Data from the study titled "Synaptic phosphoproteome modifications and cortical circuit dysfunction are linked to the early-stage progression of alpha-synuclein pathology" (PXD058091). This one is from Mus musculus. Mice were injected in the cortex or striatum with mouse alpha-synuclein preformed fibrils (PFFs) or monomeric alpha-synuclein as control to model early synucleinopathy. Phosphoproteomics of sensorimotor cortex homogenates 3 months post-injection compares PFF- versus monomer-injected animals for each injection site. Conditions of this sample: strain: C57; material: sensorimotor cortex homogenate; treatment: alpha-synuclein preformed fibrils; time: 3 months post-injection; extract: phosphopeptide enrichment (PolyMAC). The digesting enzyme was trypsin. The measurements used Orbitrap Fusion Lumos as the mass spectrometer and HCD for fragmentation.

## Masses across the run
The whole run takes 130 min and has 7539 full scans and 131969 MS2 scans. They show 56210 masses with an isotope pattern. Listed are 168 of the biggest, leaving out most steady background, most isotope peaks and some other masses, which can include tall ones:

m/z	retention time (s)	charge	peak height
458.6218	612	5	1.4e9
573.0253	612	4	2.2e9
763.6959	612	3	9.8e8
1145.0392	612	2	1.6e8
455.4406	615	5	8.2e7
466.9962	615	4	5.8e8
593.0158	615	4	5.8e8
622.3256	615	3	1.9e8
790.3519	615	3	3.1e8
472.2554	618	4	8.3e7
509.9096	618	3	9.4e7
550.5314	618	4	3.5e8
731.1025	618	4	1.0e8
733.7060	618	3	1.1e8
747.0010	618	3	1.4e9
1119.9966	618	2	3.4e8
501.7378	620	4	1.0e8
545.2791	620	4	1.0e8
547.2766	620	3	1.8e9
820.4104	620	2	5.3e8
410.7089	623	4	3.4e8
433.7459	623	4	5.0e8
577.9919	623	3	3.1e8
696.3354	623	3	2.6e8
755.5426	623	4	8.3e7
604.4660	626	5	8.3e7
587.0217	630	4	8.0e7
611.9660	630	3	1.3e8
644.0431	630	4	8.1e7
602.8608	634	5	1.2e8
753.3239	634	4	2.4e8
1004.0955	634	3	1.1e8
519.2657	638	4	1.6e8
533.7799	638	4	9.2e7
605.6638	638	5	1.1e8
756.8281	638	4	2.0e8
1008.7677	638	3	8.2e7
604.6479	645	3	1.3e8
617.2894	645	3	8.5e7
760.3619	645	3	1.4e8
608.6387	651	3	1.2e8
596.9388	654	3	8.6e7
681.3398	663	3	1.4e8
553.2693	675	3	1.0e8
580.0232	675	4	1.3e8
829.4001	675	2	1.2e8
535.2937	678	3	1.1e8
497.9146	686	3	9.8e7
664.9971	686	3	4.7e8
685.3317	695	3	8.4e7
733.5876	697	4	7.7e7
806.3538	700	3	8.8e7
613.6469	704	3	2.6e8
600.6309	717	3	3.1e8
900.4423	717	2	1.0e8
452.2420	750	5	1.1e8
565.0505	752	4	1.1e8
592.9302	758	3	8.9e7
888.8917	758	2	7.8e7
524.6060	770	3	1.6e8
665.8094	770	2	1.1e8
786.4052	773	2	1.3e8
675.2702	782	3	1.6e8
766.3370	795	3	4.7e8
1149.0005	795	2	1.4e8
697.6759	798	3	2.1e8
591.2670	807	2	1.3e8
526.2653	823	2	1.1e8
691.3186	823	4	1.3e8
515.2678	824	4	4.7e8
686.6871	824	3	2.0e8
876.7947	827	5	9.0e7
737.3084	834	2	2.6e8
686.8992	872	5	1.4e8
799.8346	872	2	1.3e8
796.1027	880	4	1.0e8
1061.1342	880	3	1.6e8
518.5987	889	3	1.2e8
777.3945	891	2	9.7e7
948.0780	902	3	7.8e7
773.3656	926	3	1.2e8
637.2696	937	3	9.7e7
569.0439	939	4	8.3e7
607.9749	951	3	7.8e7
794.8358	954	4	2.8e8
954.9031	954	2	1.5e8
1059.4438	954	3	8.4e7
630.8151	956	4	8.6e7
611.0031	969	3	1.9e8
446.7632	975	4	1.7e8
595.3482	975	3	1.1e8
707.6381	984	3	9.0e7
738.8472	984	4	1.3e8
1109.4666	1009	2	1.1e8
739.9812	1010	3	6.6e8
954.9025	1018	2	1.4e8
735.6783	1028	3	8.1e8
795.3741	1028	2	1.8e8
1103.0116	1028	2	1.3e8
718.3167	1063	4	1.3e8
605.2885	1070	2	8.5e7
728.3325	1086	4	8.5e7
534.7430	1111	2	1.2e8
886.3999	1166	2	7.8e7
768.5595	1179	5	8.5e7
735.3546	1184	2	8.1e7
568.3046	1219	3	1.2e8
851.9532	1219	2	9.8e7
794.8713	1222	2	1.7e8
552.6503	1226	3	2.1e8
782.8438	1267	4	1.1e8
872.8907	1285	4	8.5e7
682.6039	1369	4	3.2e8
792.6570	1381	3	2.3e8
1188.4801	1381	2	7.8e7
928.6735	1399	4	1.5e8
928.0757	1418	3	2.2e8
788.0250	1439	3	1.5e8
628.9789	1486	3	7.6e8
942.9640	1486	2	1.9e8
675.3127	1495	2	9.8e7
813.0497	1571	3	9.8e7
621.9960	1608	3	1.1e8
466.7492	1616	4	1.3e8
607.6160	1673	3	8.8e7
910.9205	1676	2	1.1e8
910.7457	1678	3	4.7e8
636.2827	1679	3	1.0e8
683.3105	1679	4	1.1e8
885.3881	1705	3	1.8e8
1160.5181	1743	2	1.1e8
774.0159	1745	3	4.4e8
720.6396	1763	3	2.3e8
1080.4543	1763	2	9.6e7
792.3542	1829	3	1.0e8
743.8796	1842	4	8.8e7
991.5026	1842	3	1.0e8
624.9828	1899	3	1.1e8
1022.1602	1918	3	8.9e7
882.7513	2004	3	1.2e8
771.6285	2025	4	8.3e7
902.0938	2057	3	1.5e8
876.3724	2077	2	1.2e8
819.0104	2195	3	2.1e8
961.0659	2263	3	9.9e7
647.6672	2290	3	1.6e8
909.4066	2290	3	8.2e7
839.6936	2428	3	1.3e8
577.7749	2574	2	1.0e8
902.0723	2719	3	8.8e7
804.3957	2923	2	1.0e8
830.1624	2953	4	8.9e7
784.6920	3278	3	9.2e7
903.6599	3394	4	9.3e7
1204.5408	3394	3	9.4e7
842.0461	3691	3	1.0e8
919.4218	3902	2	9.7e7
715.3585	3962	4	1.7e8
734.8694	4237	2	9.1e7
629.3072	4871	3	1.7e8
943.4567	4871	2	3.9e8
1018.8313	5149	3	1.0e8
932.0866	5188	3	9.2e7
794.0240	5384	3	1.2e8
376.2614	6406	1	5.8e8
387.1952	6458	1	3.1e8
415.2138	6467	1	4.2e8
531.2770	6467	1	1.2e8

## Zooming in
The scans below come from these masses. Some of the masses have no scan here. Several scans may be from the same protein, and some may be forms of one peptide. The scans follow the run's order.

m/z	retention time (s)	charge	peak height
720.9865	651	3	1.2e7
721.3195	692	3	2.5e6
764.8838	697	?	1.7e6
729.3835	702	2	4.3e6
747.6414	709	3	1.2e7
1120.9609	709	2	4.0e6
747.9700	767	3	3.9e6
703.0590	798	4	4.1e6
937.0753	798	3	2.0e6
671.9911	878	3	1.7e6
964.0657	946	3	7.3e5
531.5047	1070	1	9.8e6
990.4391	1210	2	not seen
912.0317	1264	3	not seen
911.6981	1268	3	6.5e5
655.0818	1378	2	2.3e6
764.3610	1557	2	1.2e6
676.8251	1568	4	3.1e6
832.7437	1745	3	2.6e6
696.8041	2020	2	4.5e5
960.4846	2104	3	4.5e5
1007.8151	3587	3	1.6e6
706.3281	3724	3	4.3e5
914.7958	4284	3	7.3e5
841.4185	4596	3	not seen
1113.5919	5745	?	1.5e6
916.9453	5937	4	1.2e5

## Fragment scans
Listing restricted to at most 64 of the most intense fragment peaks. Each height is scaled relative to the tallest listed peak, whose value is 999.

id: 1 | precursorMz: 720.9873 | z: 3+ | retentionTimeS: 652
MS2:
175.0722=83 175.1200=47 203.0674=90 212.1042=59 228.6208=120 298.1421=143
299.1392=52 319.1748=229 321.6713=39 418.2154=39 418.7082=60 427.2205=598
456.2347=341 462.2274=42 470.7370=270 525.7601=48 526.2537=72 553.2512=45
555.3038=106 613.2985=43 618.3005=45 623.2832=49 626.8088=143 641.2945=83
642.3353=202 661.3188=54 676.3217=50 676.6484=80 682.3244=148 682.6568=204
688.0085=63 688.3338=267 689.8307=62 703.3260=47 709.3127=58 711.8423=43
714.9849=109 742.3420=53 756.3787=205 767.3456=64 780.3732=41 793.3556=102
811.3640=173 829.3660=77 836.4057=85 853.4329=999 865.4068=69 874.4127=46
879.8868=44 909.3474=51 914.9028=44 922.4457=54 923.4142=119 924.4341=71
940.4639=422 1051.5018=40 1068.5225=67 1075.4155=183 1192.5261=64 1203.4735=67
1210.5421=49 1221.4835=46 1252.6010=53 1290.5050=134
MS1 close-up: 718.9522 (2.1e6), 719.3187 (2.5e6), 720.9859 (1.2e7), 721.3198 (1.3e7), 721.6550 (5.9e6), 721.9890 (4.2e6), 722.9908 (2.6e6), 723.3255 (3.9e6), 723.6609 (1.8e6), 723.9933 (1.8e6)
Assignments: 175.1200 -> y1; 319.1748 -> y3; 456.2347 -> y4; 228.6208 -> y4 2+; 555.3038 -> y5; 642.3353 -> y6; 321.6713 -> y6 2+; 756.3787 -> y7; 853.4329 -> y8; 427.2205 -> y8 2+; 940.4639 -> y9; 470.7370 -> y9 2+; 1068.5225 -> y10; 1252.6010 -> y12; 626.8088 -> y12 2+; 829.3660 -> y15 2+; 879.8868 -> y16 2+; 203.0674 -> b2; 641.2945 -> b6; 742.3420 -> b7; 909.3474 -> b8; 1221.4835 -> b11; 836.4057 -> y8-NH3; 418.2154 -> y8-H2O 2+; 418.7082 -> y8-NH3 2+; 462.2274 -> y9-NH3 2+; 1051.5018 -> y10-NH3; 525.7601 -> y10-H2O 2+; 526.2537 -> y10-NH3 2+; 618.3005 -> y12-NH3 2+; 661.3188 -> y13-H3PO4 2+; 711.8423 -> y14-H3PO4 2+; 780.3732 -> y15-H3PO4 2+; 874.4127 -> y17-H3PO4 2+; 298.1421 -> b3-H2O; 623.2832 -> b6-H2O; 811.3640 -> b8-H3PO4; 1075.4155 -> b10-H2O; 1203.4735 -> b11-H2O; 1210.5421 -> b12-H3PO4; 1290.5050 -> b12-H2O; 175.0722 -> a2; 613.2985 -> a6; 688.3338 -> precursor-H3PO4 3+; 714.9849 -> precursor-H2O 3+; 212.1042 -> internal PN; 299.1392 -> internal SPN
Suggested sequence: DSLSTHTS[Phospho]PSQSPNSVHGSR (confidence 0.99)
Source protein: Rabenosyn-5 (Rbsn, Q80Y56)

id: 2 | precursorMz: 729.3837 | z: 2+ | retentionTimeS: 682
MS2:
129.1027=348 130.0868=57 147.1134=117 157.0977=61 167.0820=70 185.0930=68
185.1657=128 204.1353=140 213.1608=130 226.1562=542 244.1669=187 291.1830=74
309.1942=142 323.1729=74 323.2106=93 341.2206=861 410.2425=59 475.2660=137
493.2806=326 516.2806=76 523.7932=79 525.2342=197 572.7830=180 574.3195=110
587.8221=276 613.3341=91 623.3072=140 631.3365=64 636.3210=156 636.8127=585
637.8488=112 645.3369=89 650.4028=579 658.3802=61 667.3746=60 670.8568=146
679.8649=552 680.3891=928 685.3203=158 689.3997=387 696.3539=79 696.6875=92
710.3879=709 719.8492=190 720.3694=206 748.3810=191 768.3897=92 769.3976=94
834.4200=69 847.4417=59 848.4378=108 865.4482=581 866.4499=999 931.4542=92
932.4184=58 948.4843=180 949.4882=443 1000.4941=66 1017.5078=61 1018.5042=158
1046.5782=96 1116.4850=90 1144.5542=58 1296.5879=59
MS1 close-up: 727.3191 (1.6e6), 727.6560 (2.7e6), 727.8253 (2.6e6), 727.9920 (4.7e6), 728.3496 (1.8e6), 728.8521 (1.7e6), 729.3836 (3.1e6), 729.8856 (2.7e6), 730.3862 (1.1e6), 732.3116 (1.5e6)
Assignments: 147.1134 -> y1; 204.1353 -> y2; 516.2806 -> y5; 613.3341 -> y6; 710.3879 -> y7; 1144.5542 -> y10; 572.7830 -> y10 2+; 623.3072 -> y11 2+; 213.1608 -> b2; 748.3810 -> b6; 129.1027 -> y1-H2O; 130.0868 -> y1-NH3; 475.2660 -> y9-H3PO4 2+; 1046.5782 -> y10-H3PO4; 523.7932 -> y10-H3PO4 2+; 574.3195 -> y11-H3PO4 2+; 650.4028 -> b6-H3PO4; 185.1657 -> a2; 680.3891 -> precursor-H3PO4 2+
Suggested sequence: IVTPRT[Phospho]PPPSQGK (confidence 0.99)
Source protein: Isoform 4 of Myelin basic protein (Mbp, P04370-4) (or a close relative)

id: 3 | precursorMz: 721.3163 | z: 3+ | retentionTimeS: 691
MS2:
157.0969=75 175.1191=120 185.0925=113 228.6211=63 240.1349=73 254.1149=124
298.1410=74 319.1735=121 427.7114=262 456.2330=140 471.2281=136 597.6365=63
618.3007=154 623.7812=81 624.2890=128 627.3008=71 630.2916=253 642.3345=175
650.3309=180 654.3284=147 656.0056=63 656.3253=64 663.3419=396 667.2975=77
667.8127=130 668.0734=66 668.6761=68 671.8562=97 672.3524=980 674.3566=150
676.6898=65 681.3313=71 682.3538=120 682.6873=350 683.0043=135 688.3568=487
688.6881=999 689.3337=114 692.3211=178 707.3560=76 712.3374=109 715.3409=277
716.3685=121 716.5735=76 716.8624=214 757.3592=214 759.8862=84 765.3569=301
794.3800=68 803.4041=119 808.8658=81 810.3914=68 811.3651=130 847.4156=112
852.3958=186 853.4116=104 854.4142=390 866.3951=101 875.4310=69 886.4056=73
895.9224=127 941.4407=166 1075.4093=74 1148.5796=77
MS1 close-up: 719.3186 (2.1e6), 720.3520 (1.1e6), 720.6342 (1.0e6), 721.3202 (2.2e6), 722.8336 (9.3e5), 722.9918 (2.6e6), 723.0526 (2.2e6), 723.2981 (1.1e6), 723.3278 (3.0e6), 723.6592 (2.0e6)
Against scan 1, this peptide measures about 0.99 Da heavier. Shared peaks include scan 1's y1, y3, y4, y4 2+ and y6. Shifted by that mass, divided by the ion's charge: scan 1's y7 to 757.3592, y8 to 854.4142, y8 2+ to 427.7114, y9 to 941.4407, y9 2+ to 471.2281.
Assignments: 175.1191 -> y1; 319.1735 -> y3; 456.2330 -> y4; 228.6211 -> y4 2+; 642.3345 -> y6; 757.3592 -> y7; 854.4142 -> y8; 427.7114 -> y8 2+; 941.4407 -> y9; 471.2281 -> y9 2+; 627.3008 -> y12 2+; 618.3007 -> y12-H2O 2+; 712.3374 -> y14-H2O 2+; 298.1410 -> b3-H2O; 811.3651 -> b8-H3PO4; 1075.4093 -> b10-H2O
Suggested sequence: DSLS[Phospho]THTSPSQSPN[Deamidated]SVHGSR (confidence 0.85)
Source protein: Rabenosyn-5 (Rbsn, Q80Y56)

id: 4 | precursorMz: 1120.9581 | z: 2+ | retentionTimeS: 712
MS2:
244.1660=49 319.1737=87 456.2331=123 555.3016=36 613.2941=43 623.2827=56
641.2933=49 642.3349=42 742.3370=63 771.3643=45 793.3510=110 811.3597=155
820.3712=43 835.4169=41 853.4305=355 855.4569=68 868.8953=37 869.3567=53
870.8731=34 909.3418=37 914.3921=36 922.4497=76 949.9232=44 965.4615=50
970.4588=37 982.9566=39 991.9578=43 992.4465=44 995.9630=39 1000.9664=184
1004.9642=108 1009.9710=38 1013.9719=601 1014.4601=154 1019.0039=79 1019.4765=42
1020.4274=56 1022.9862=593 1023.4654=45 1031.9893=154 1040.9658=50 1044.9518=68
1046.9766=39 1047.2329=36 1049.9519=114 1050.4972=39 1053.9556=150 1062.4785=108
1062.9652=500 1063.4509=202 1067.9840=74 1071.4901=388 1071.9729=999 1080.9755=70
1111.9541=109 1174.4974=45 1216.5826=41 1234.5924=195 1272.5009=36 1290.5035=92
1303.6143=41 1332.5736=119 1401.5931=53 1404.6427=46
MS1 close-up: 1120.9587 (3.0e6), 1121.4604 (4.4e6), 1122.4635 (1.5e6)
Against scan 1, this peptide measures about 79.96 Da heavier. Shared peaks include scan 1's b6, b7, b8, y3, y4, y5, y6 and y8. Moved by the same mass: scan 1's y9 to 1020.4274, y12 to 1332.5736.
Assignments: 319.1737 -> y3; 456.2331 -> y4; 555.3016 -> y5; 642.3349 -> y6; 853.4305 -> y8; 1020.4274 -> y9; 1332.5736 -> y12; 1063.4509 -> y19 2+; 641.2933 -> b6; 742.3370 -> b7; 909.3418 -> b8; 835.4169 -> y8-H2O; 922.4497 -> y9-H3PO4; 1234.5924 -> y12-H3PO4; 1401.5931 -> y13-H3PO4; 870.8731 -> y16-H3PO4 2+; 914.3921 -> y17-H3PO4 2+; 1014.4601 -> y19-H3PO4 2+; 623.2827 -> b6-H2O; 811.3597 -> b8-H3PO4; 1290.5035 -> b12-H3PO4; 613.2941 -> a6; 1071.9729 -> precursor-H3PO4 2+; 1111.9541 -> precursor-H2O 2+
Suggested sequence: DSLSTHTS[Phospho]PSQS[Phospho]PNSVHGSR (confidence 0.98)
Source protein: Rabenosyn-5 (Rbsn, Q80Y56)

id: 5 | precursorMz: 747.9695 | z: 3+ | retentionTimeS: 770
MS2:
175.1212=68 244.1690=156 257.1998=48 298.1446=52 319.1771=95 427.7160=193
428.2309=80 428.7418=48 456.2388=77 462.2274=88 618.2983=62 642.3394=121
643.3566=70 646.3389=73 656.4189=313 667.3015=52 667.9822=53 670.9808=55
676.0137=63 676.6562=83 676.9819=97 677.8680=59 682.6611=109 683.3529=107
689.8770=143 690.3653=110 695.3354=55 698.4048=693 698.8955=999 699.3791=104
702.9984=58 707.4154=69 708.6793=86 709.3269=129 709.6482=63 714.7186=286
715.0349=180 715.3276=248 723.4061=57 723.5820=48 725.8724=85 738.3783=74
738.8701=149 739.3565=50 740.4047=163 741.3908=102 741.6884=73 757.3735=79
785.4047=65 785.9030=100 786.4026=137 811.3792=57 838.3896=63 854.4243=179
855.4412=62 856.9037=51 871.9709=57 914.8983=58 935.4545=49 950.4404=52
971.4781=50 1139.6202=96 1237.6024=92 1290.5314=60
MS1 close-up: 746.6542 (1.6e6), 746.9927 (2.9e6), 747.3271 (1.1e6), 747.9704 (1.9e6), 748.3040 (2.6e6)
Assignments: 175.1212 -> y1; 319.1771 -> y3; 456.2388 -> y4; 642.3394 -> y6; 757.3735 -> y7; 854.4243 -> y8; 427.7160 -> y8 2+; 739.3565 -> y7-H2O; 462.2274 -> y9-H2O 2+; 618.2983 -> y12-H2O 2+; 914.8983 -> y17-H2O 2+; 298.1446 -> b3-H3PO4; 1290.5314 -> b12-H3PO4
Suggested sequence: DS[Phospho]LS[Phospho]THTSPSQSPN[Deamidated]SVHGSR (confidence 0.40)
Source protein: Rabenosyn-5 (Rbsn, Q80Y56), if the peptide is right

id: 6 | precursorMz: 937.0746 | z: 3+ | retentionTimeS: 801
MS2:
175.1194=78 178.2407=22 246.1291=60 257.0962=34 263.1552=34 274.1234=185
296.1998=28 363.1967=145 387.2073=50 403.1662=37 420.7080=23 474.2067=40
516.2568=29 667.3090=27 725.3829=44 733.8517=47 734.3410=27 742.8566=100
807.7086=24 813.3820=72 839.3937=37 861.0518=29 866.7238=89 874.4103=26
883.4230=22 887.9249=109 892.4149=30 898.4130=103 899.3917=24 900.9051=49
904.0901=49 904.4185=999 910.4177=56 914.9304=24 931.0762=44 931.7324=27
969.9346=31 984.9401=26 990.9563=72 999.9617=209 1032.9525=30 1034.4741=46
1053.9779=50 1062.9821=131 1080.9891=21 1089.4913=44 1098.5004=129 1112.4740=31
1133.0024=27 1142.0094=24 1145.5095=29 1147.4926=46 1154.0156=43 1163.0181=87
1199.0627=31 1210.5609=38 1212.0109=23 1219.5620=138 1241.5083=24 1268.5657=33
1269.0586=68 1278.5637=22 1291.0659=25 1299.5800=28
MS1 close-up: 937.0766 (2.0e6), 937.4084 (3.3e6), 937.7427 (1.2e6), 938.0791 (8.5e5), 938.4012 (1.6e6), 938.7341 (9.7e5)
Assignments: 175.1194 -> y1; 263.1552 -> y4 2+; 725.3829 -> y6; 363.1967 -> y6 2+; 420.7080 -> y7 2+; 742.8566 -> y13 2+; 900.9051 -> y17 2+; 999.9617 -> y19 2+; 1147.4926 -> y22 2+; 1212.0109 -> y23 2+; 1268.5657 -> y24 2+; 274.1234 -> b2; 387.2073 -> b3; 516.2568 -> b4; 733.8517 -> y13-H2O 2+; 734.3410 -> y13-NH3 2+; 990.9563 -> y19-H2O 2+; 1034.4741 -> y20-H3PO4 2+; 1062.9821 -> y21-H3PO4 2+; 1098.5004 -> y22-H3PO4 2+; 1163.0181 -> y23-H3PO4 2+; 1219.5620 -> y24-H3PO4 2+; 1299.5800 -> y25-H3PO4 2+; 1269.0586 -> b25-H3PO4 2+; 246.1291 -> a2; 904.4185 -> precursor-H3PO4 3+; 931.0762 -> precursor-H2O 3+; 403.1662 -> internal C[Carbamidomethyl]LE; 474.2067 -> internal C[Carbamidomethyl]LEA
Suggested sequence: IC[Carbamidomethyl]LEAGS[Phospho]PTGSGDQSSRGEDAEGHRR (confidence 0.95)
Source protein: APC membrane recruitment protein 2 (Amer2, Q8CCJ4)

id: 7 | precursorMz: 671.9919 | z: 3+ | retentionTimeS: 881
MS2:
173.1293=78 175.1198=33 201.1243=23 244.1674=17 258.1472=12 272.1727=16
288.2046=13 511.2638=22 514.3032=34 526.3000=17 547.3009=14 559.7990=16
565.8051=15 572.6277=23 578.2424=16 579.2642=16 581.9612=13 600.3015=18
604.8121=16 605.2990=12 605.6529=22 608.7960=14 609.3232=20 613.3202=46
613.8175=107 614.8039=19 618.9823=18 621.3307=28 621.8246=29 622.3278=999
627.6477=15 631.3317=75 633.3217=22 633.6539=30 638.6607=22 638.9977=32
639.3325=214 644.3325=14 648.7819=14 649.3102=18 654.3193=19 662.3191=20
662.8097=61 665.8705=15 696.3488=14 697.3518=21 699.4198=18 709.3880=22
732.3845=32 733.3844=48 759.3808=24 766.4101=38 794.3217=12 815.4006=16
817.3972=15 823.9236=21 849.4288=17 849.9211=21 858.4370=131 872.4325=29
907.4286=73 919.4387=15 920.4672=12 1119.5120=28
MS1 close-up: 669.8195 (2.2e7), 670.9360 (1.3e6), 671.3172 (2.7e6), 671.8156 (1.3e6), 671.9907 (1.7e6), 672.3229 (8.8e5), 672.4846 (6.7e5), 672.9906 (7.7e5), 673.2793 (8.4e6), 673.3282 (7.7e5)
Assignments: 175.1198 -> y1; 288.2046 -> y2; 514.3032 -> y4; 699.4198 -> y6; 565.8051 -> y10 2+; 609.3232 -> y11 2+; 665.8705 -> y12 2+; 709.3880 -> y13 2+; 766.4101 -> y14 2+; 823.9236 -> y15 2+; 907.4286 -> y16 2+; 201.1243 -> b2; 815.4006 -> y15-NH3 2+; 858.4370 -> y16-H3PO4 2+; 173.1293 -> a2; 639.3325 -> precursor-H3PO4 3+
Suggested sequence: TVS[Phospho]DNSLSSSKEGKPELR (confidence 0.99)
Source protein: Formin-binding protein 1 (Fnbp1, Q80TY0)

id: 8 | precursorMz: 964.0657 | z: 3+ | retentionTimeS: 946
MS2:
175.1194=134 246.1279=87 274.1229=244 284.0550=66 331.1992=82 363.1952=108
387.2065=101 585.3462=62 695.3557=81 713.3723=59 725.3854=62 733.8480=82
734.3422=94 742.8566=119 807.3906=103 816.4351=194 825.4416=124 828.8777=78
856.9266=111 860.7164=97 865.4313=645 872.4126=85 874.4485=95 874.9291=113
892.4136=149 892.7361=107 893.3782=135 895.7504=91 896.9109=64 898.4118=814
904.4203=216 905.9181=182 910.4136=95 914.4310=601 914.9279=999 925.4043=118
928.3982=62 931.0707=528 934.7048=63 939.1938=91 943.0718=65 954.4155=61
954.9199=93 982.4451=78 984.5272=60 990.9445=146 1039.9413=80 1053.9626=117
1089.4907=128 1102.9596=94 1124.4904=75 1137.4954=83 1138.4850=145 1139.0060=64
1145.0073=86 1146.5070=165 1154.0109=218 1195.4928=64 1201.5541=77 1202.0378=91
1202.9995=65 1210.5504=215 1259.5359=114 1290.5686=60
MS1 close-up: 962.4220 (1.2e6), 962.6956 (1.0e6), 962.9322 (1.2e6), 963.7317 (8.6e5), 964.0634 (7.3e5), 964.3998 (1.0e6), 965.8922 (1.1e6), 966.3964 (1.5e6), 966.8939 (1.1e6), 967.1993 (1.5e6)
Assignments: 175.1194 -> y1; 725.3854 -> y6; 363.1952 -> y6 2+; 742.8566 -> y13 2+; 828.8777 -> y15 2+; 1039.9413 -> y19 2+; 274.1229 -> b2; 387.2065 -> b3; 733.8480 -> y13-H2O 2+; 734.3422 -> y13-NH3 2+; 990.9445 -> y19-H3PO4 2+; 1102.9596 -> y21-H3PO4 2+; 1138.4850 -> y22-H3PO4 2+; 1202.9995 -> y23-H3PO4 2+; 1259.5359 -> y24-H3PO4 2+; 246.1279 -> a2; 931.0707 -> precursor-H3PO4 3+
Suggested sequence: IC[Carbamidomethyl]LEAGS[Phospho]PTGS[Phospho]GDQSSRGEDAEGHRR via the M+1 peak (confidence 0.60); alternatively IC[Carbamidomethyl]LEAGS[Phospho]PT[Phospho]GSGDQSSRGEDAEGHRR via the M+1 peak (confidence 0.20)
The fragments leave the site open.
Source protein: APC membrane recruitment protein 2 (Amer2, Q8CCJ4), if the peptide is right

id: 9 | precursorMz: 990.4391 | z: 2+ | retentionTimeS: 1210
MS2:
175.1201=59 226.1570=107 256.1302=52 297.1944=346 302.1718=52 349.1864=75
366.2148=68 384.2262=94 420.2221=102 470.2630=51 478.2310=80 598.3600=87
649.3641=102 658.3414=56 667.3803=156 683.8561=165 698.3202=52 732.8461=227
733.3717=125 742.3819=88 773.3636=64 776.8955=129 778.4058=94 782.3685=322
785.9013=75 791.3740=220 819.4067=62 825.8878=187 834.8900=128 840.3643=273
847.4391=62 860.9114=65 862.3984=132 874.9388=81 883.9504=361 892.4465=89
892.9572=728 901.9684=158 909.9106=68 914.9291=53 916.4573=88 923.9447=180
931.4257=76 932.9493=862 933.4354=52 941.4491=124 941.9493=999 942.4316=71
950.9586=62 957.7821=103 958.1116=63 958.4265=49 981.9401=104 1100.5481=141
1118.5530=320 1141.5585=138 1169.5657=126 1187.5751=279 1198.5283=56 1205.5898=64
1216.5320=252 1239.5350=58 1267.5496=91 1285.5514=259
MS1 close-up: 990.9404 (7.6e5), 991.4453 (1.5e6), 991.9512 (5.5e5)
Assignments: 175.1201 -> y1; 349.1864 -> y3; 478.2310 -> y4; 791.3740 -> b6; 773.3636 -> b6-H2O; 941.4491 -> precursor-H3PO4 2+; 981.9401 -> precursor-NH3 2+
Suggested sequence: ENRPFFKNSSQS[Phospho]ESSR (confidence 0.20); alternatively ENRPFFKNSS[Phospho]QSESSR (confidence 0.15); alternatively ENRPFFKNS[Phospho]SQSESSR (confidence 0.15)
The fragments leave the site open.
Source protein: NHS-like protein 1 (Nhsl1, Q8CAF4), if the peptide is right

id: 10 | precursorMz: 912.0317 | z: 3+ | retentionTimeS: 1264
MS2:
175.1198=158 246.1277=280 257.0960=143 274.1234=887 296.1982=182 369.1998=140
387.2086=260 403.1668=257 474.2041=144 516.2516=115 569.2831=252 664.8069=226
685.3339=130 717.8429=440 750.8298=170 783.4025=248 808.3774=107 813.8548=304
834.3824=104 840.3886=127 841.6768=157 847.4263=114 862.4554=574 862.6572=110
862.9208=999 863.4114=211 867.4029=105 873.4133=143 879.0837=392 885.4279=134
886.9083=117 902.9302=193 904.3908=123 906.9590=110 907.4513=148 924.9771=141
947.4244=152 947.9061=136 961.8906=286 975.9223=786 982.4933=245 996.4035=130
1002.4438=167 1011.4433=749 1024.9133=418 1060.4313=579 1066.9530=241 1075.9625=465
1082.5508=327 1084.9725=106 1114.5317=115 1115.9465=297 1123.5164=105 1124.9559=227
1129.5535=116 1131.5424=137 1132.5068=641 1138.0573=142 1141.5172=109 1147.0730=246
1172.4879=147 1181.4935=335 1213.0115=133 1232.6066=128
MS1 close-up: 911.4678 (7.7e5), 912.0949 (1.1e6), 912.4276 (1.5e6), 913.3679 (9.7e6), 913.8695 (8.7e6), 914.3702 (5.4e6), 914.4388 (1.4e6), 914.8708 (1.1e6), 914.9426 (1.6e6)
Assignments: 175.1198 -> y1; 369.1998 -> y3; 569.2831 -> y5; 664.8069 -> y12 2+; 750.8298 -> y14 2+; 961.8906 -> y18 2+; 274.1234 -> b2; 387.2086 -> b3; 516.2516 -> b4; 813.8548 -> y16-H3PO4 2+; 996.4035 -> y19-H3PO4 2+; 1024.9133 -> y20-H3PO4 2+; 1060.4313 -> y21-H3PO4 2+; 1124.9559 -> y22-H3PO4 2+; 1181.4935 -> y23-H3PO4 2+; 246.1277 -> a2; 403.1668 -> internal C[Carbamidomethyl]LE; 474.2041 -> internal C[Carbamidomethyl]LEA
Suggested sequence: IC[Carbamidomethyl]LEAGS[Phospho]PTGS[Phospho]GDQSSRGEDAEGHR via the M+1 peak (confidence 0.90); alternatively IC[Carbamidomethyl]LEAGS[Phospho]PT[Phospho]GSGDQSSRGEDAEGHR via the M+1 peak (confidence 0.05)
The fragments leave the site open.
Source protein: APC membrane recruitment protein 2 (Amer2, Q8CCJ4)

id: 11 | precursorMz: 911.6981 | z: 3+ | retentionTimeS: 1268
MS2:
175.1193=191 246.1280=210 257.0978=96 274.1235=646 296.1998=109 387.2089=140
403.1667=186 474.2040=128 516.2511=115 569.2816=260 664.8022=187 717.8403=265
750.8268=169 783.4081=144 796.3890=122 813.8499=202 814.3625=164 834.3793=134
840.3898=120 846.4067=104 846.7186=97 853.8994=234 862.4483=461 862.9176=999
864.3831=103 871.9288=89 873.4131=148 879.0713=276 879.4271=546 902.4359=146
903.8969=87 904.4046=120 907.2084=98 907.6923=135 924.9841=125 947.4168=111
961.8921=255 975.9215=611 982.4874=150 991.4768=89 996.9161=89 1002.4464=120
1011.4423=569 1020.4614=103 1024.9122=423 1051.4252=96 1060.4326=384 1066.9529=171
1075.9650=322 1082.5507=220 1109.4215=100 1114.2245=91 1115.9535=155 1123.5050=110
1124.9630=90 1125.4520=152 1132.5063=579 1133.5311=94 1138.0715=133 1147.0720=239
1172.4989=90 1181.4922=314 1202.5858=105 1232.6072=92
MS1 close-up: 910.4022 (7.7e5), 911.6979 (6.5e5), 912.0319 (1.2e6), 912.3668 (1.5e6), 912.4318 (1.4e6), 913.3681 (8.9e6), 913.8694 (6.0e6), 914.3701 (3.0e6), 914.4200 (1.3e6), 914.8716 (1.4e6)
Relative to scan 6, the neutral mass is about 76.13 Da lighter. Shared peaks include scan 6's b2, b3, b4 and y1. Moved by the same mass, divided by the ion's charge: that scan's y19 2+ to 961.8921 (y18 2+ here), y22 2+ to 1109.4215 (y21 2+ here).
Assignments: 175.1193 -> y1; 569.2816 -> y5; 664.8022 -> y12 2+; 750.8268 -> y14 2+; 961.8921 -> y18 2+; 1109.4215 -> y21 2+; 274.1235 -> b2; 387.2089 -> b3; 516.2511 -> b4; 813.8499 -> y16-H3PO4 2+; 864.3831 -> y17-H3PO4 2+; 1024.9122 -> y20-H3PO4 2+; 1060.4326 -> y21-H3PO4 2+; 1124.9630 -> y22-H3PO4 2+; 1181.4922 -> y23-H3PO4 2+; 246.1280 -> a2; 403.1667 -> internal C[Carbamidomethyl]LE; 474.2040 -> internal C[Carbamidomethyl]LEA
Suggested sequence: IC[Carbamidomethyl]LEAGS[Phospho]PTGS[Phospho]GDQSSRGEDAEGHR (confidence 0.85)
Source protein: APC membrane recruitment protein 2 (Amer2, Q8CCJ4)

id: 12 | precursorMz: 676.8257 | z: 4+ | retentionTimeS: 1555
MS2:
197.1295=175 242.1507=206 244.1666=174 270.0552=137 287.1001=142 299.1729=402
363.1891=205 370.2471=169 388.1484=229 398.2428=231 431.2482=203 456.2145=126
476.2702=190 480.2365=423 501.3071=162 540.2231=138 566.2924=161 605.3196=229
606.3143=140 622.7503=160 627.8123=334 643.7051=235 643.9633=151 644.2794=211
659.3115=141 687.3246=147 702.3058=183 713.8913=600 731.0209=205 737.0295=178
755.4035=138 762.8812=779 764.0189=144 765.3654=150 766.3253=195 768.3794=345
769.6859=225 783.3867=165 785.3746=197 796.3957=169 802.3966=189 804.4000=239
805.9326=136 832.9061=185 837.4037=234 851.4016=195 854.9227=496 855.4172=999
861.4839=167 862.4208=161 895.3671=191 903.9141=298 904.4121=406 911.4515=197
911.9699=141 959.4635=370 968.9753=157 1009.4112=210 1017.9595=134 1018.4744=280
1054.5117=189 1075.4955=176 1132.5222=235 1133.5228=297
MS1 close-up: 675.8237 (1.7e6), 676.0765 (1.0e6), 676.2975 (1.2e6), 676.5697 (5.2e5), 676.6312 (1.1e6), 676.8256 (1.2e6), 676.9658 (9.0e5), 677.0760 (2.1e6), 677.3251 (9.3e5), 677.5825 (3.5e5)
Assignments: 501.3071 -> y4; 765.3654 -> y6; 862.4208 -> y7; 959.4635 -> y8; 480.2365 -> y8 2+; 762.8812 -> y13 2+; 903.9141 -> y15 2+; 1017.9595 -> y17 2+; 769.6859 -> y20 3+; 242.1507 -> b3; 299.1729 -> b4; 398.2428 -> b5; 785.3746 -> b9; 861.4839 -> y8-H3PO4; 431.2482 -> y8-H3PO4 2+; 713.8913 -> y13-H3PO4 2+; 804.4000 -> y14-H3PO4 2+; 854.9227 -> y15-H3PO4 2+; 968.9753 -> y17-H3PO4 2+; 1054.5117 -> y19-H3PO4 2+; 370.2471 -> a5; 287.1001 -> internal GND; 388.1484 -> internal TGND; 566.2924 -> internal PPNKE; 855.4172 -> y15-H3PO4 2+ isotope; 904.4121 -> y15 2+ isotope
Suggested sequence: AAVGVTGNDITT[Phospho]PPNKEPPPS[Phospho]PEKK (confidence 0.98)
Source protein: Microtubule-associated protein 4 (Map4, P27546)

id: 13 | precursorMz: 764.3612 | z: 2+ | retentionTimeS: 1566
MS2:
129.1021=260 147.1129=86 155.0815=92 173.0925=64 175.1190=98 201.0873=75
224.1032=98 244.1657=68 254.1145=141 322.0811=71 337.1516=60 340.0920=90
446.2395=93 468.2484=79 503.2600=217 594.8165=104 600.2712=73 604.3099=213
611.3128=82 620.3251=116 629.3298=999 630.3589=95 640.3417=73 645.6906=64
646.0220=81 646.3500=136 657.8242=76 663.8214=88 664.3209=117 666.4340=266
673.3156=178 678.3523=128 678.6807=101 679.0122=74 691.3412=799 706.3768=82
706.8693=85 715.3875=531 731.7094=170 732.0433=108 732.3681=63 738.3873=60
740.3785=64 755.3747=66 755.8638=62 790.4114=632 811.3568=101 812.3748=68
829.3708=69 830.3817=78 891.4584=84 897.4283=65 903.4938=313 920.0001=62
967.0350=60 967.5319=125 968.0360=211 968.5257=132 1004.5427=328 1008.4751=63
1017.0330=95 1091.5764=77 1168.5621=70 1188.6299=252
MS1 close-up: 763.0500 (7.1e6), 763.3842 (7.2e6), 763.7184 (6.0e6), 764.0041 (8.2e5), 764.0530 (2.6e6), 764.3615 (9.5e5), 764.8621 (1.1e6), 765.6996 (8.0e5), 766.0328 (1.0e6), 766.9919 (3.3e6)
Assignments: 175.1190 -> y1; 446.2395 -> y4; 503.2600 -> y5; 604.3099 -> y6; 691.3412 -> y7; 790.4114 -> y8; 903.4938 -> y9; 1004.5427 -> y10; 1091.5764 -> y11; 1188.6299 -> y12; 594.8165 -> y12 2+; 173.0925 -> b2; 340.0920 -> b3; 629.3298 -> y13-H3PO4 2+; 155.0815 -> b2-H2O; 322.0811 -> b3-H2O
Suggested sequence: ATS[Phospho]PSTLVSTGPSSR (confidence 0.99)
Source protein: Microtubule-associated protein 4 (Map4, P27546)

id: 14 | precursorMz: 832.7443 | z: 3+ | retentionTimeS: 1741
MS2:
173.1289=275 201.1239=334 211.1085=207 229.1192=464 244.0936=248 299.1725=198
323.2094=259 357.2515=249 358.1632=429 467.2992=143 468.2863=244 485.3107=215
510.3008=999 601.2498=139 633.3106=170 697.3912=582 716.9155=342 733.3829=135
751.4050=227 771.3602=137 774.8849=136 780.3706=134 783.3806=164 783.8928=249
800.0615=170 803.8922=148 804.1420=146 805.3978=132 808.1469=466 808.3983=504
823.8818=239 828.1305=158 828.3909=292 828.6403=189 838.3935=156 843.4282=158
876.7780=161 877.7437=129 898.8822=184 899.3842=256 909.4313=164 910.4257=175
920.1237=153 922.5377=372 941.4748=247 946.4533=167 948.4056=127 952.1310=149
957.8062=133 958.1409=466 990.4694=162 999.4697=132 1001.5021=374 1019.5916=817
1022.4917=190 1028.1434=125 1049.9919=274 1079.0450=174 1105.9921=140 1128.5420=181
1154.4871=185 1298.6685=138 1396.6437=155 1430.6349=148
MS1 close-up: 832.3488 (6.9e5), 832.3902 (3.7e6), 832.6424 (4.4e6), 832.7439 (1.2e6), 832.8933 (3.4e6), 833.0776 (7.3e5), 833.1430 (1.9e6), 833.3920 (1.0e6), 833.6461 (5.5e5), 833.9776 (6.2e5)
Assignments: 1396.6437 -> y12; 999.4697 -> y18 2+; 1049.9919 -> y19 2+; 299.1725 -> b4; 733.3829 -> y7-H3PO4; 1298.6685 -> y12-H3PO4; 990.4694 -> y18-H2O 2+; 1079.0450 -> y21-H3PO4 2+
Suggested sequence: AAVGVTGNDITTPPNKEPPPS[Phospho]PEK (confidence 0.85)
Source protein: Microtubule-associated protein 4 (Map4, P27546)

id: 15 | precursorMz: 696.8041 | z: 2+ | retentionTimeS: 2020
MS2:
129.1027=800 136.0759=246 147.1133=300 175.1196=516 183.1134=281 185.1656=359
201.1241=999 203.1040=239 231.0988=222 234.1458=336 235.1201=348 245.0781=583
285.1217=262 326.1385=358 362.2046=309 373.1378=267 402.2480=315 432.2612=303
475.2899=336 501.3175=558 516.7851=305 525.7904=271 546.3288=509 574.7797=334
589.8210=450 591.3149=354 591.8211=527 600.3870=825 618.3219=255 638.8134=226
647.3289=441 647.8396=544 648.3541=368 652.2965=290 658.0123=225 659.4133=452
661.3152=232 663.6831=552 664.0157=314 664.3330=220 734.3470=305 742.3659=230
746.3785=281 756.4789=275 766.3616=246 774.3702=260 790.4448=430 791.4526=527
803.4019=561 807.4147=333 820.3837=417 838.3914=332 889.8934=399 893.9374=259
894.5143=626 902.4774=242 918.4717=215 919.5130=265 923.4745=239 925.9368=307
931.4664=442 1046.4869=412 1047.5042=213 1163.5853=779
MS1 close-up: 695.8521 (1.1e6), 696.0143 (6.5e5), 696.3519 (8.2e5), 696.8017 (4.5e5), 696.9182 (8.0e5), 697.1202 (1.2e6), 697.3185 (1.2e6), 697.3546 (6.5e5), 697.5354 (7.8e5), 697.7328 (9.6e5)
Assignments: 175.1196 -> y1; 402.2480 -> y3; 501.3175 -> y4; 600.3870 -> y5; 756.4789 -> y7; 923.4745 -> y8; 285.1217 -> b4-H3PO4
Suggested sequence: GAS[Phospho]SSS[Phospho]GVVVQVR (confidence 0.45); alternatively GASS[Phospho]SS[Phospho]GVVVQVR (confidence 0.25); alternatively GASSS[Phospho]S[Phospho]GVVVQVR (confidence 0.10); alternatively GASS[Phospho]S[Phospho]SGVVVQVR (confidence 0.05)
The fragments leave the site open.
Source protein: Protein stum homolog (Stum, Q0VBF8)
Probably mixed in: EVDEQMLAIQSK, charge 2, m/z 695.85; its peaks: 147.1133 -> y1; 234.1458 -> y2; 362.2046 -> y3; 475.2899 -> y4; 546.3288 -> y5; 659.4133 -> y6

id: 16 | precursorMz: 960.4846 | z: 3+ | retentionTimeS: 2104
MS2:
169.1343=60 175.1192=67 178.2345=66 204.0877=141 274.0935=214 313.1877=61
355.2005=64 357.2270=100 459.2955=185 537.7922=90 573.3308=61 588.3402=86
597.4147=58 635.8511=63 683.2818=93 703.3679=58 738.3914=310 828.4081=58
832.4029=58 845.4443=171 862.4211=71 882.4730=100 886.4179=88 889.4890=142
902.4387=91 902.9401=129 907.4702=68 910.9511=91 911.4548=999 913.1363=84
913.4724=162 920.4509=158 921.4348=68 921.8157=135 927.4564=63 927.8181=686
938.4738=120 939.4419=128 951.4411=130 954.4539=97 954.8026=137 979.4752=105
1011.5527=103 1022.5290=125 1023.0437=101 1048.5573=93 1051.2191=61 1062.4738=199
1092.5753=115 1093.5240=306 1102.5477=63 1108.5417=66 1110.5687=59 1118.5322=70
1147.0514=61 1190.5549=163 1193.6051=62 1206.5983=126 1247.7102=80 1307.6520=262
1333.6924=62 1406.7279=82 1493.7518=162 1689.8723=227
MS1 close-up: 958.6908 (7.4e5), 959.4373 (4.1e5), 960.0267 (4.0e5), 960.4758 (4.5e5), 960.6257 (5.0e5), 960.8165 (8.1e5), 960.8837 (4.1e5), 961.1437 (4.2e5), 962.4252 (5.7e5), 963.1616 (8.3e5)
Assignments: 459.2955 -> y4; 588.3402 -> y5; 703.3679 -> y6; 832.4029 -> y7; 979.4752 -> y8; 1093.5240 -> y9; 1206.5983 -> y10; 1307.6520 -> y11; 1406.7279 -> y12; 1493.7518 -> y13; 1689.8723 -> y15; 845.4443 -> y15 2+; 1022.5290 -> y18 2+; 927.4564 -> y24 3+; 357.2270 -> b3; 1062.4738 -> b9; 1190.5549 -> b10; 738.3914 -> b7-H3PO4; 1092.5753 -> b10-H3PO4; 828.4081 -> b15-H2O 2+; 927.8181 -> precursor-H3PO4 3+; 954.8026 -> precursor-NH3 3+; 313.1877 -> internal PSK; 355.2005 -> internal PEK
Suggested sequence: VTRPNTS[Phospho]PEKPVSVTINFEDEPSKK (confidence 0.90); alternatively VTRPNT[Phospho]SPEKPVSVTINFEDEPSKK (confidence 0.10)
The fragments leave the site open.
Source protein: Sodium bicarbonate cotransporter 3 (Slc4a7, Q8BTY2)

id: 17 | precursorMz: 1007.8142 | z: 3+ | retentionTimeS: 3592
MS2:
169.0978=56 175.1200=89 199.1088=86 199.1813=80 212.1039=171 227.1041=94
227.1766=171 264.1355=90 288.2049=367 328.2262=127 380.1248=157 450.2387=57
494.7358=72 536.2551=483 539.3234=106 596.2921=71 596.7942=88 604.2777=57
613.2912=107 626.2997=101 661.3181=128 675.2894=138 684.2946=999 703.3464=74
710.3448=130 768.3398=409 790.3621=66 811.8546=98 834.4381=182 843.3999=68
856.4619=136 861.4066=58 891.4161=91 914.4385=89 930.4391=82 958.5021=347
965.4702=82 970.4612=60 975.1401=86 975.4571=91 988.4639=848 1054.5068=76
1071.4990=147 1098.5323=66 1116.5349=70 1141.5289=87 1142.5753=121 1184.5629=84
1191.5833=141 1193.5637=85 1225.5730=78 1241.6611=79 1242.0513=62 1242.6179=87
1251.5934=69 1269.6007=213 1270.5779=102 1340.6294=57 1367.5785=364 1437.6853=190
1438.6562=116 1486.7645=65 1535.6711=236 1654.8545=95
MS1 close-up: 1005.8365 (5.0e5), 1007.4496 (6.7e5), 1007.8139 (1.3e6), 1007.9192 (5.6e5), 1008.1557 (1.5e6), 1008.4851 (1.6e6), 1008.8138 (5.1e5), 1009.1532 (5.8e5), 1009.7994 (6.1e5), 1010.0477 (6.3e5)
Assignments: 175.1200 -> y1; 288.2049 -> y2; 661.3181 -> y5; 790.3621 -> y6; 891.4161 -> y7; 988.4639 -> y8; 494.7358 -> y8 2+; 1367.5785 -> y11; 684.2946 -> y11 2+; 1535.6711 -> y13; 768.3398 -> y13 2+; 811.8546 -> y14 2+; 1242.0513 -> y23 2+; 227.1766 -> b2; 328.2262 -> b3; 539.3234 -> b5; 856.4619 -> b8; 1241.6611 -> b12; 1486.7645 -> b15; 1654.8545 -> b17; 970.4612 -> y8-H2O; 1071.4990 -> y9-H3PO4; 536.2551 -> y9-H3PO4 2+; 1269.6007 -> y11-H3PO4; 675.2894 -> y11-H2O 2+; 1340.6294 -> y12-H3PO4; 1437.6853 -> y13-H3PO4; 199.1813 -> a2; 169.0978 -> internal PA; 199.1088 -> internal TP; 212.1039 -> internal PN; 380.1248 -> internal PTT[Phospho]; 604.2777 -> internal PGYGTQ
Suggested sequence: LLTPNPGYGTQVGTSPAPTT[Phospho]PTEEEDLR (confidence 0.98)
Source protein: Mucolipin-1 (Mcoln1, Q99J21)

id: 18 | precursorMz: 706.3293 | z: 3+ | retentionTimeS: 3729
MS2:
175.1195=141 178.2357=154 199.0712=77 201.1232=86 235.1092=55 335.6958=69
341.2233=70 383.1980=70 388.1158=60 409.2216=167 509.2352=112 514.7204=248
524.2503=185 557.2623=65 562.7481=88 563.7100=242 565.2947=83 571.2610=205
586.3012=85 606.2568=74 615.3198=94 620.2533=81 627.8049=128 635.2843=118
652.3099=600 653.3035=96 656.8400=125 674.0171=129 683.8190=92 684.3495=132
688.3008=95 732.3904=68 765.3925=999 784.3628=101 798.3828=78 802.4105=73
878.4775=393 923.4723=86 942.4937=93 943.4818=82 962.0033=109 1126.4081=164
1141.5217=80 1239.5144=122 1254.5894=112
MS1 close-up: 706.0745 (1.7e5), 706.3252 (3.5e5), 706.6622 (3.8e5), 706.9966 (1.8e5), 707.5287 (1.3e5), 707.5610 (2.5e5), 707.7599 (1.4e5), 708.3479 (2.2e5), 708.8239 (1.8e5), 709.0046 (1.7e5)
Assignments: 175.1195 -> y1; 409.2216 -> y3; 524.2503 -> y4; 652.3099 -> y5; 765.3925 -> y6; 383.1980 -> y6 2+; 878.4775 -> y7; 586.3012 -> b6; 1126.4081 -> b10; 563.7100 -> b10 2+; 620.2533 -> b11 2+; 635.2843 -> y5-NH3; 784.3628 -> b8-H3PO4; 514.7204 -> b10-H3PO4 2+; 1141.5217 -> b11-H3PO4; 571.2610 -> b11-H3PO4 2+; 1254.5894 -> b12-H3PO4; 627.8049 -> b12-H3PO4 2+; 684.3495 -> b13-H3PO4 2+; 235.1092 -> internal FS
Suggested sequence: GGSKQQS[Phospho]EEDLLLQDFSR (confidence 0.95); alternatively GGS[Phospho]KQQSEEDLLLQDFSR (confidence 0.05)
The fragments leave the site open.
Source protein: Translocon-associated protein subunit gamma (Ssr3, Q9DCF9)

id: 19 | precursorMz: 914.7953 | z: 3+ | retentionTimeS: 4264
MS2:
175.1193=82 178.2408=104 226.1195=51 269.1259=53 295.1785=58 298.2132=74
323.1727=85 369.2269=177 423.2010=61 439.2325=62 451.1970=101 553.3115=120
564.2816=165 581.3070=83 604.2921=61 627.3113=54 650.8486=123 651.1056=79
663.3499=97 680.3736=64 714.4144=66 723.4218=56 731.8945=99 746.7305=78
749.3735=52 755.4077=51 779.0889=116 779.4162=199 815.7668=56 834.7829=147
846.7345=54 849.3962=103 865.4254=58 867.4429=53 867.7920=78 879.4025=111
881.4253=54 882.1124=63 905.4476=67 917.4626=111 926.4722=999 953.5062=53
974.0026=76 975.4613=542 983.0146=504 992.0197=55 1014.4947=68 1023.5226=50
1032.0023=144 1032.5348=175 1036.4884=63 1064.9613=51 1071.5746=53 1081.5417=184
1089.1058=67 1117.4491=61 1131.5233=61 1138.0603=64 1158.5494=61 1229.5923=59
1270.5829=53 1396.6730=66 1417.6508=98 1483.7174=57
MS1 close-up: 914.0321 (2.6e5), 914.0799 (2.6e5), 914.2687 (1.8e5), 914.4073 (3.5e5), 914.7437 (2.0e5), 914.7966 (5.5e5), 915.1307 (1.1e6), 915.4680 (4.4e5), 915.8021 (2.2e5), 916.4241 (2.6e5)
Assignments: 175.1193 -> y1; 369.2269 -> y3; 627.3113 -> y5; 755.4077 -> y6; 1014.4947 -> y8; 975.4613 -> y17 2+; 1032.0023 -> y18 2+; 1081.5417 -> y19 2+; 581.3070 -> b7; 680.3736 -> b8; 749.3735 -> y13-H3PO4 2+; 926.4722 -> y17-H3PO4 2+; 983.0146 -> y18-H3PO4 2+; 1032.5348 -> y19-H3PO4 2+; 451.1970 -> b6-NH3; 564.2816 -> b7-NH3; 663.3499 -> b8-NH3; 553.3115 -> a7; 226.1195 -> internal AGP; 269.1259 -> internal PGN
Suggested sequence: AAGPGNLVLPGSLTAS[Phospho]LEC[Carbamidomethyl]VKEEPPR (confidence 0.75); alternatively AAGPGNLVLPGSLT[Phospho]ASLEC[Carbamidomethyl]VKEEPPR (confidence 0.10)
The fragments leave the site open.
Source protein: APC membrane recruitment protein 2 (Amer2, Q8CCJ4)

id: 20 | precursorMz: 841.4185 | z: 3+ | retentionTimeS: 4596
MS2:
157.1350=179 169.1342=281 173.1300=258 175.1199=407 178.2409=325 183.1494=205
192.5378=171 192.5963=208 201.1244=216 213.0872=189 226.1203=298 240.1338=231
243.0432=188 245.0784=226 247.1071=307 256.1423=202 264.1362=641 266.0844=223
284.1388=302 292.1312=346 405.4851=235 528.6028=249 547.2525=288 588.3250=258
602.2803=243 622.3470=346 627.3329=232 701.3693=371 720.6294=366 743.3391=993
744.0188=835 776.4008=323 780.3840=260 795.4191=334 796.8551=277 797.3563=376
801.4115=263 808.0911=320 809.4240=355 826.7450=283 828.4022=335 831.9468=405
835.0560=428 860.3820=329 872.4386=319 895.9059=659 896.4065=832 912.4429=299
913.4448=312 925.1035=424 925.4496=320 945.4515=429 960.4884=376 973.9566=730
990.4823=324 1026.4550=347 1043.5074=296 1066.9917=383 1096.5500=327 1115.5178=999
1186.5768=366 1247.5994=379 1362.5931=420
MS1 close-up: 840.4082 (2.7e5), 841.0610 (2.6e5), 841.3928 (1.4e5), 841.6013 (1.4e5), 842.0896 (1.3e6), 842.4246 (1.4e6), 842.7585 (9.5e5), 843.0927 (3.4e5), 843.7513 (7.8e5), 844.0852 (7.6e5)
Assignments: none
Suggested sequence: no peptide assigned

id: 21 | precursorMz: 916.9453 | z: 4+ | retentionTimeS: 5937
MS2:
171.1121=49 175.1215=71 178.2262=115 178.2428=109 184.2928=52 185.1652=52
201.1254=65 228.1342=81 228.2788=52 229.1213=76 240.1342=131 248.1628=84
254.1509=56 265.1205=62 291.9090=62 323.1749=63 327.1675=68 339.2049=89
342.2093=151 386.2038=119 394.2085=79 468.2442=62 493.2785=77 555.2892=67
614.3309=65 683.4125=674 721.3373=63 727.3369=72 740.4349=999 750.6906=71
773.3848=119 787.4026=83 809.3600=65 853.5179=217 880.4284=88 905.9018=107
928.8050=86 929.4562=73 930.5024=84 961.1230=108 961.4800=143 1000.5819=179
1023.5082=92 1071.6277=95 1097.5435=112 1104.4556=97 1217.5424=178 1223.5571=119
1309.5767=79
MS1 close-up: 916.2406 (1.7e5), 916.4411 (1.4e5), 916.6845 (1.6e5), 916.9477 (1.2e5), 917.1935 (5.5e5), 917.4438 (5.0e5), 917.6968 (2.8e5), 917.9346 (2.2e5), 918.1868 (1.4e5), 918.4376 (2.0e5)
Assignments: 248.1628 -> y2; 683.4125 -> y7; 342.2093 -> y7 2+; 740.4349 -> y8; 853.5179 -> y9; 1000.5819 -> y10; 1071.6277 -> y11; 386.2038 -> b4; 1104.4556 -> b10; 1217.5424 -> b11; 201.1254 -> y4-NH3 2+; 254.1509 -> b3-H2O; 727.3369 -> b7-H2O; 171.1121 -> internal AV; 228.1342 -> internal LN; 229.1213 -> internal DL; 240.1342 -> internal PAA; 323.1749 -> internal GPPA; 327.1675 -> internal SPAA; 339.2049 -> internal PAAV
Suggested sequence: ASLNPFDEDDLSS[Phospho]PTEGAISPAAVEAFLGPPAAVTK (confidence 0.40); alternatively ASLNPFDEDDLSSPTEGAIS[Phospho]PAAVEAFLGPPAAVTK (confidence 0.35); alternatively ASLNPFDEDDLS[Phospho]SPTEGAISPAAVEAFLGPPAAVTK (confidence 0.05)
The fragments leave the site open.
Source protein: Rabenosyn-5 (Rbsn, Q80Y56)

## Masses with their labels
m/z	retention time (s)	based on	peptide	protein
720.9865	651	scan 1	DSLSTHTS[Phospho]PSQSPNSVHGSR	Rbsn
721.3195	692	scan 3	DSLS[Phospho]THTSPSQSPN[Deamidated]SVHGSR	Rbsn
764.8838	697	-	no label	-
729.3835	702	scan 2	IVTPRT[Phospho]PPPSQGK	Mbp (or a close relative)
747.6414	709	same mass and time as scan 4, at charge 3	DSLSTHTS[Phospho]PSQS[Phospho]PNSVHGSR	Rbsn
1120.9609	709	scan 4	DSLSTHTS[Phospho]PSQS[Phospho]PNSVHGSR	Rbsn
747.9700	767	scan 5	DS[Phospho]LS[Phospho]THTSPSQSPN[Deamidated]SVHGSR (only a guess)	Rbsn, if the peptide is right
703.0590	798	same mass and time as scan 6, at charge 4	IC[Carbamidomethyl]LEAGS[Phospho]PTGSGDQSSRGEDAEGHRR	Amer2
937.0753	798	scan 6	IC[Carbamidomethyl]LEAGS[Phospho]PTGSGDQSSRGEDAEGHRR	Amer2
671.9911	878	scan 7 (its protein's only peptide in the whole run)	TVS[Phospho]DNSLSSSKEGKPELR	Fnbp1 (rests on one peptide)
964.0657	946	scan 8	IC[Carbamidomethyl]LEAGS[Phospho]PTGS[Phospho]GDQSSRGEDAEGHRR via the M+1 peak (uncertain)	Amer2, if the peptide is right
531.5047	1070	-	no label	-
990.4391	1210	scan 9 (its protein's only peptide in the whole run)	ENRPFFKNSSQS[Phospho]ESSR (only a guess)	Nhsl1, if the peptide is right (rests on one peptide)
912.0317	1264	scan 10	IC[Carbamidomethyl]LEAGS[Phospho]PTGS[Phospho]GDQSSRGEDAEGHR via the M+1 peak (site uncertain)	Amer2
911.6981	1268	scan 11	IC[Carbamidomethyl]LEAGS[Phospho]PTGS[Phospho]GDQSSRGEDAEGHR	Amer2
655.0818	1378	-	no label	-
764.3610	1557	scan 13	ATS[Phospho]PSTLVSTGPSSR	Map4
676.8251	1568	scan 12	AAVGVTGNDITT[Phospho]PPNKEPPPS[Phospho]PEKK	Map4
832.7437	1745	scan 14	AAVGVTGNDITTPPNKEPPPS[Phospho]PEK	Map4
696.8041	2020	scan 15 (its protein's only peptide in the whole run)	GAS[Phospho]SSS[Phospho]GVVVQVR (site uncertain)	Stum (rests on one peptide)
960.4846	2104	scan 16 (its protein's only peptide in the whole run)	VTRPNTS[Phospho]PEKPVSVTINFEDEPSKK (site uncertain)	Slc4a7 (rests on one peptide)
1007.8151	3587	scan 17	LLTPNPGYGTQVGTSPAPTT[Phospho]PTEEEDLR	Mcoln1
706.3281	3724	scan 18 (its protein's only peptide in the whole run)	GGSKQQS[Phospho]EEDLLLQDFSR (site uncertain)	Ssr3 (rests on one peptide)
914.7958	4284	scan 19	AAGPGNLVLPGSLTAS[Phospho]LEC[Carbamidomethyl]VKEEPPR (site uncertain)	Amer2
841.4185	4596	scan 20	no label	-
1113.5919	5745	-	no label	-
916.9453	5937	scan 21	ASLNPFDEDDLSS[Phospho]PTEGAISPAAVEAFLGPPAAVTK (site uncertain)	Rbsn

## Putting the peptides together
- Scans 1, 3, 4 and 21: 2 peptides of Rabenosyn-5 (Rbsn, Q80Y56). These scans cover residues 207-226 and 623-658 of its 783 residues. Scan 5 may belong here too.
- Scans 6, 10, 11 and 19: 3 peptides of APC membrane recruitment protein 2 (Amer2, Q8CCJ4). These scans cover residues 212-237 and 274-299 of its 672 residues. Scan 8 may belong here too.
- Scans 12, 13 and 14: 3 peptides of Microtubule-associated protein 4 (Map4, P27546). These scans cover residues 647-671 and 783-797 of its 1125 residues.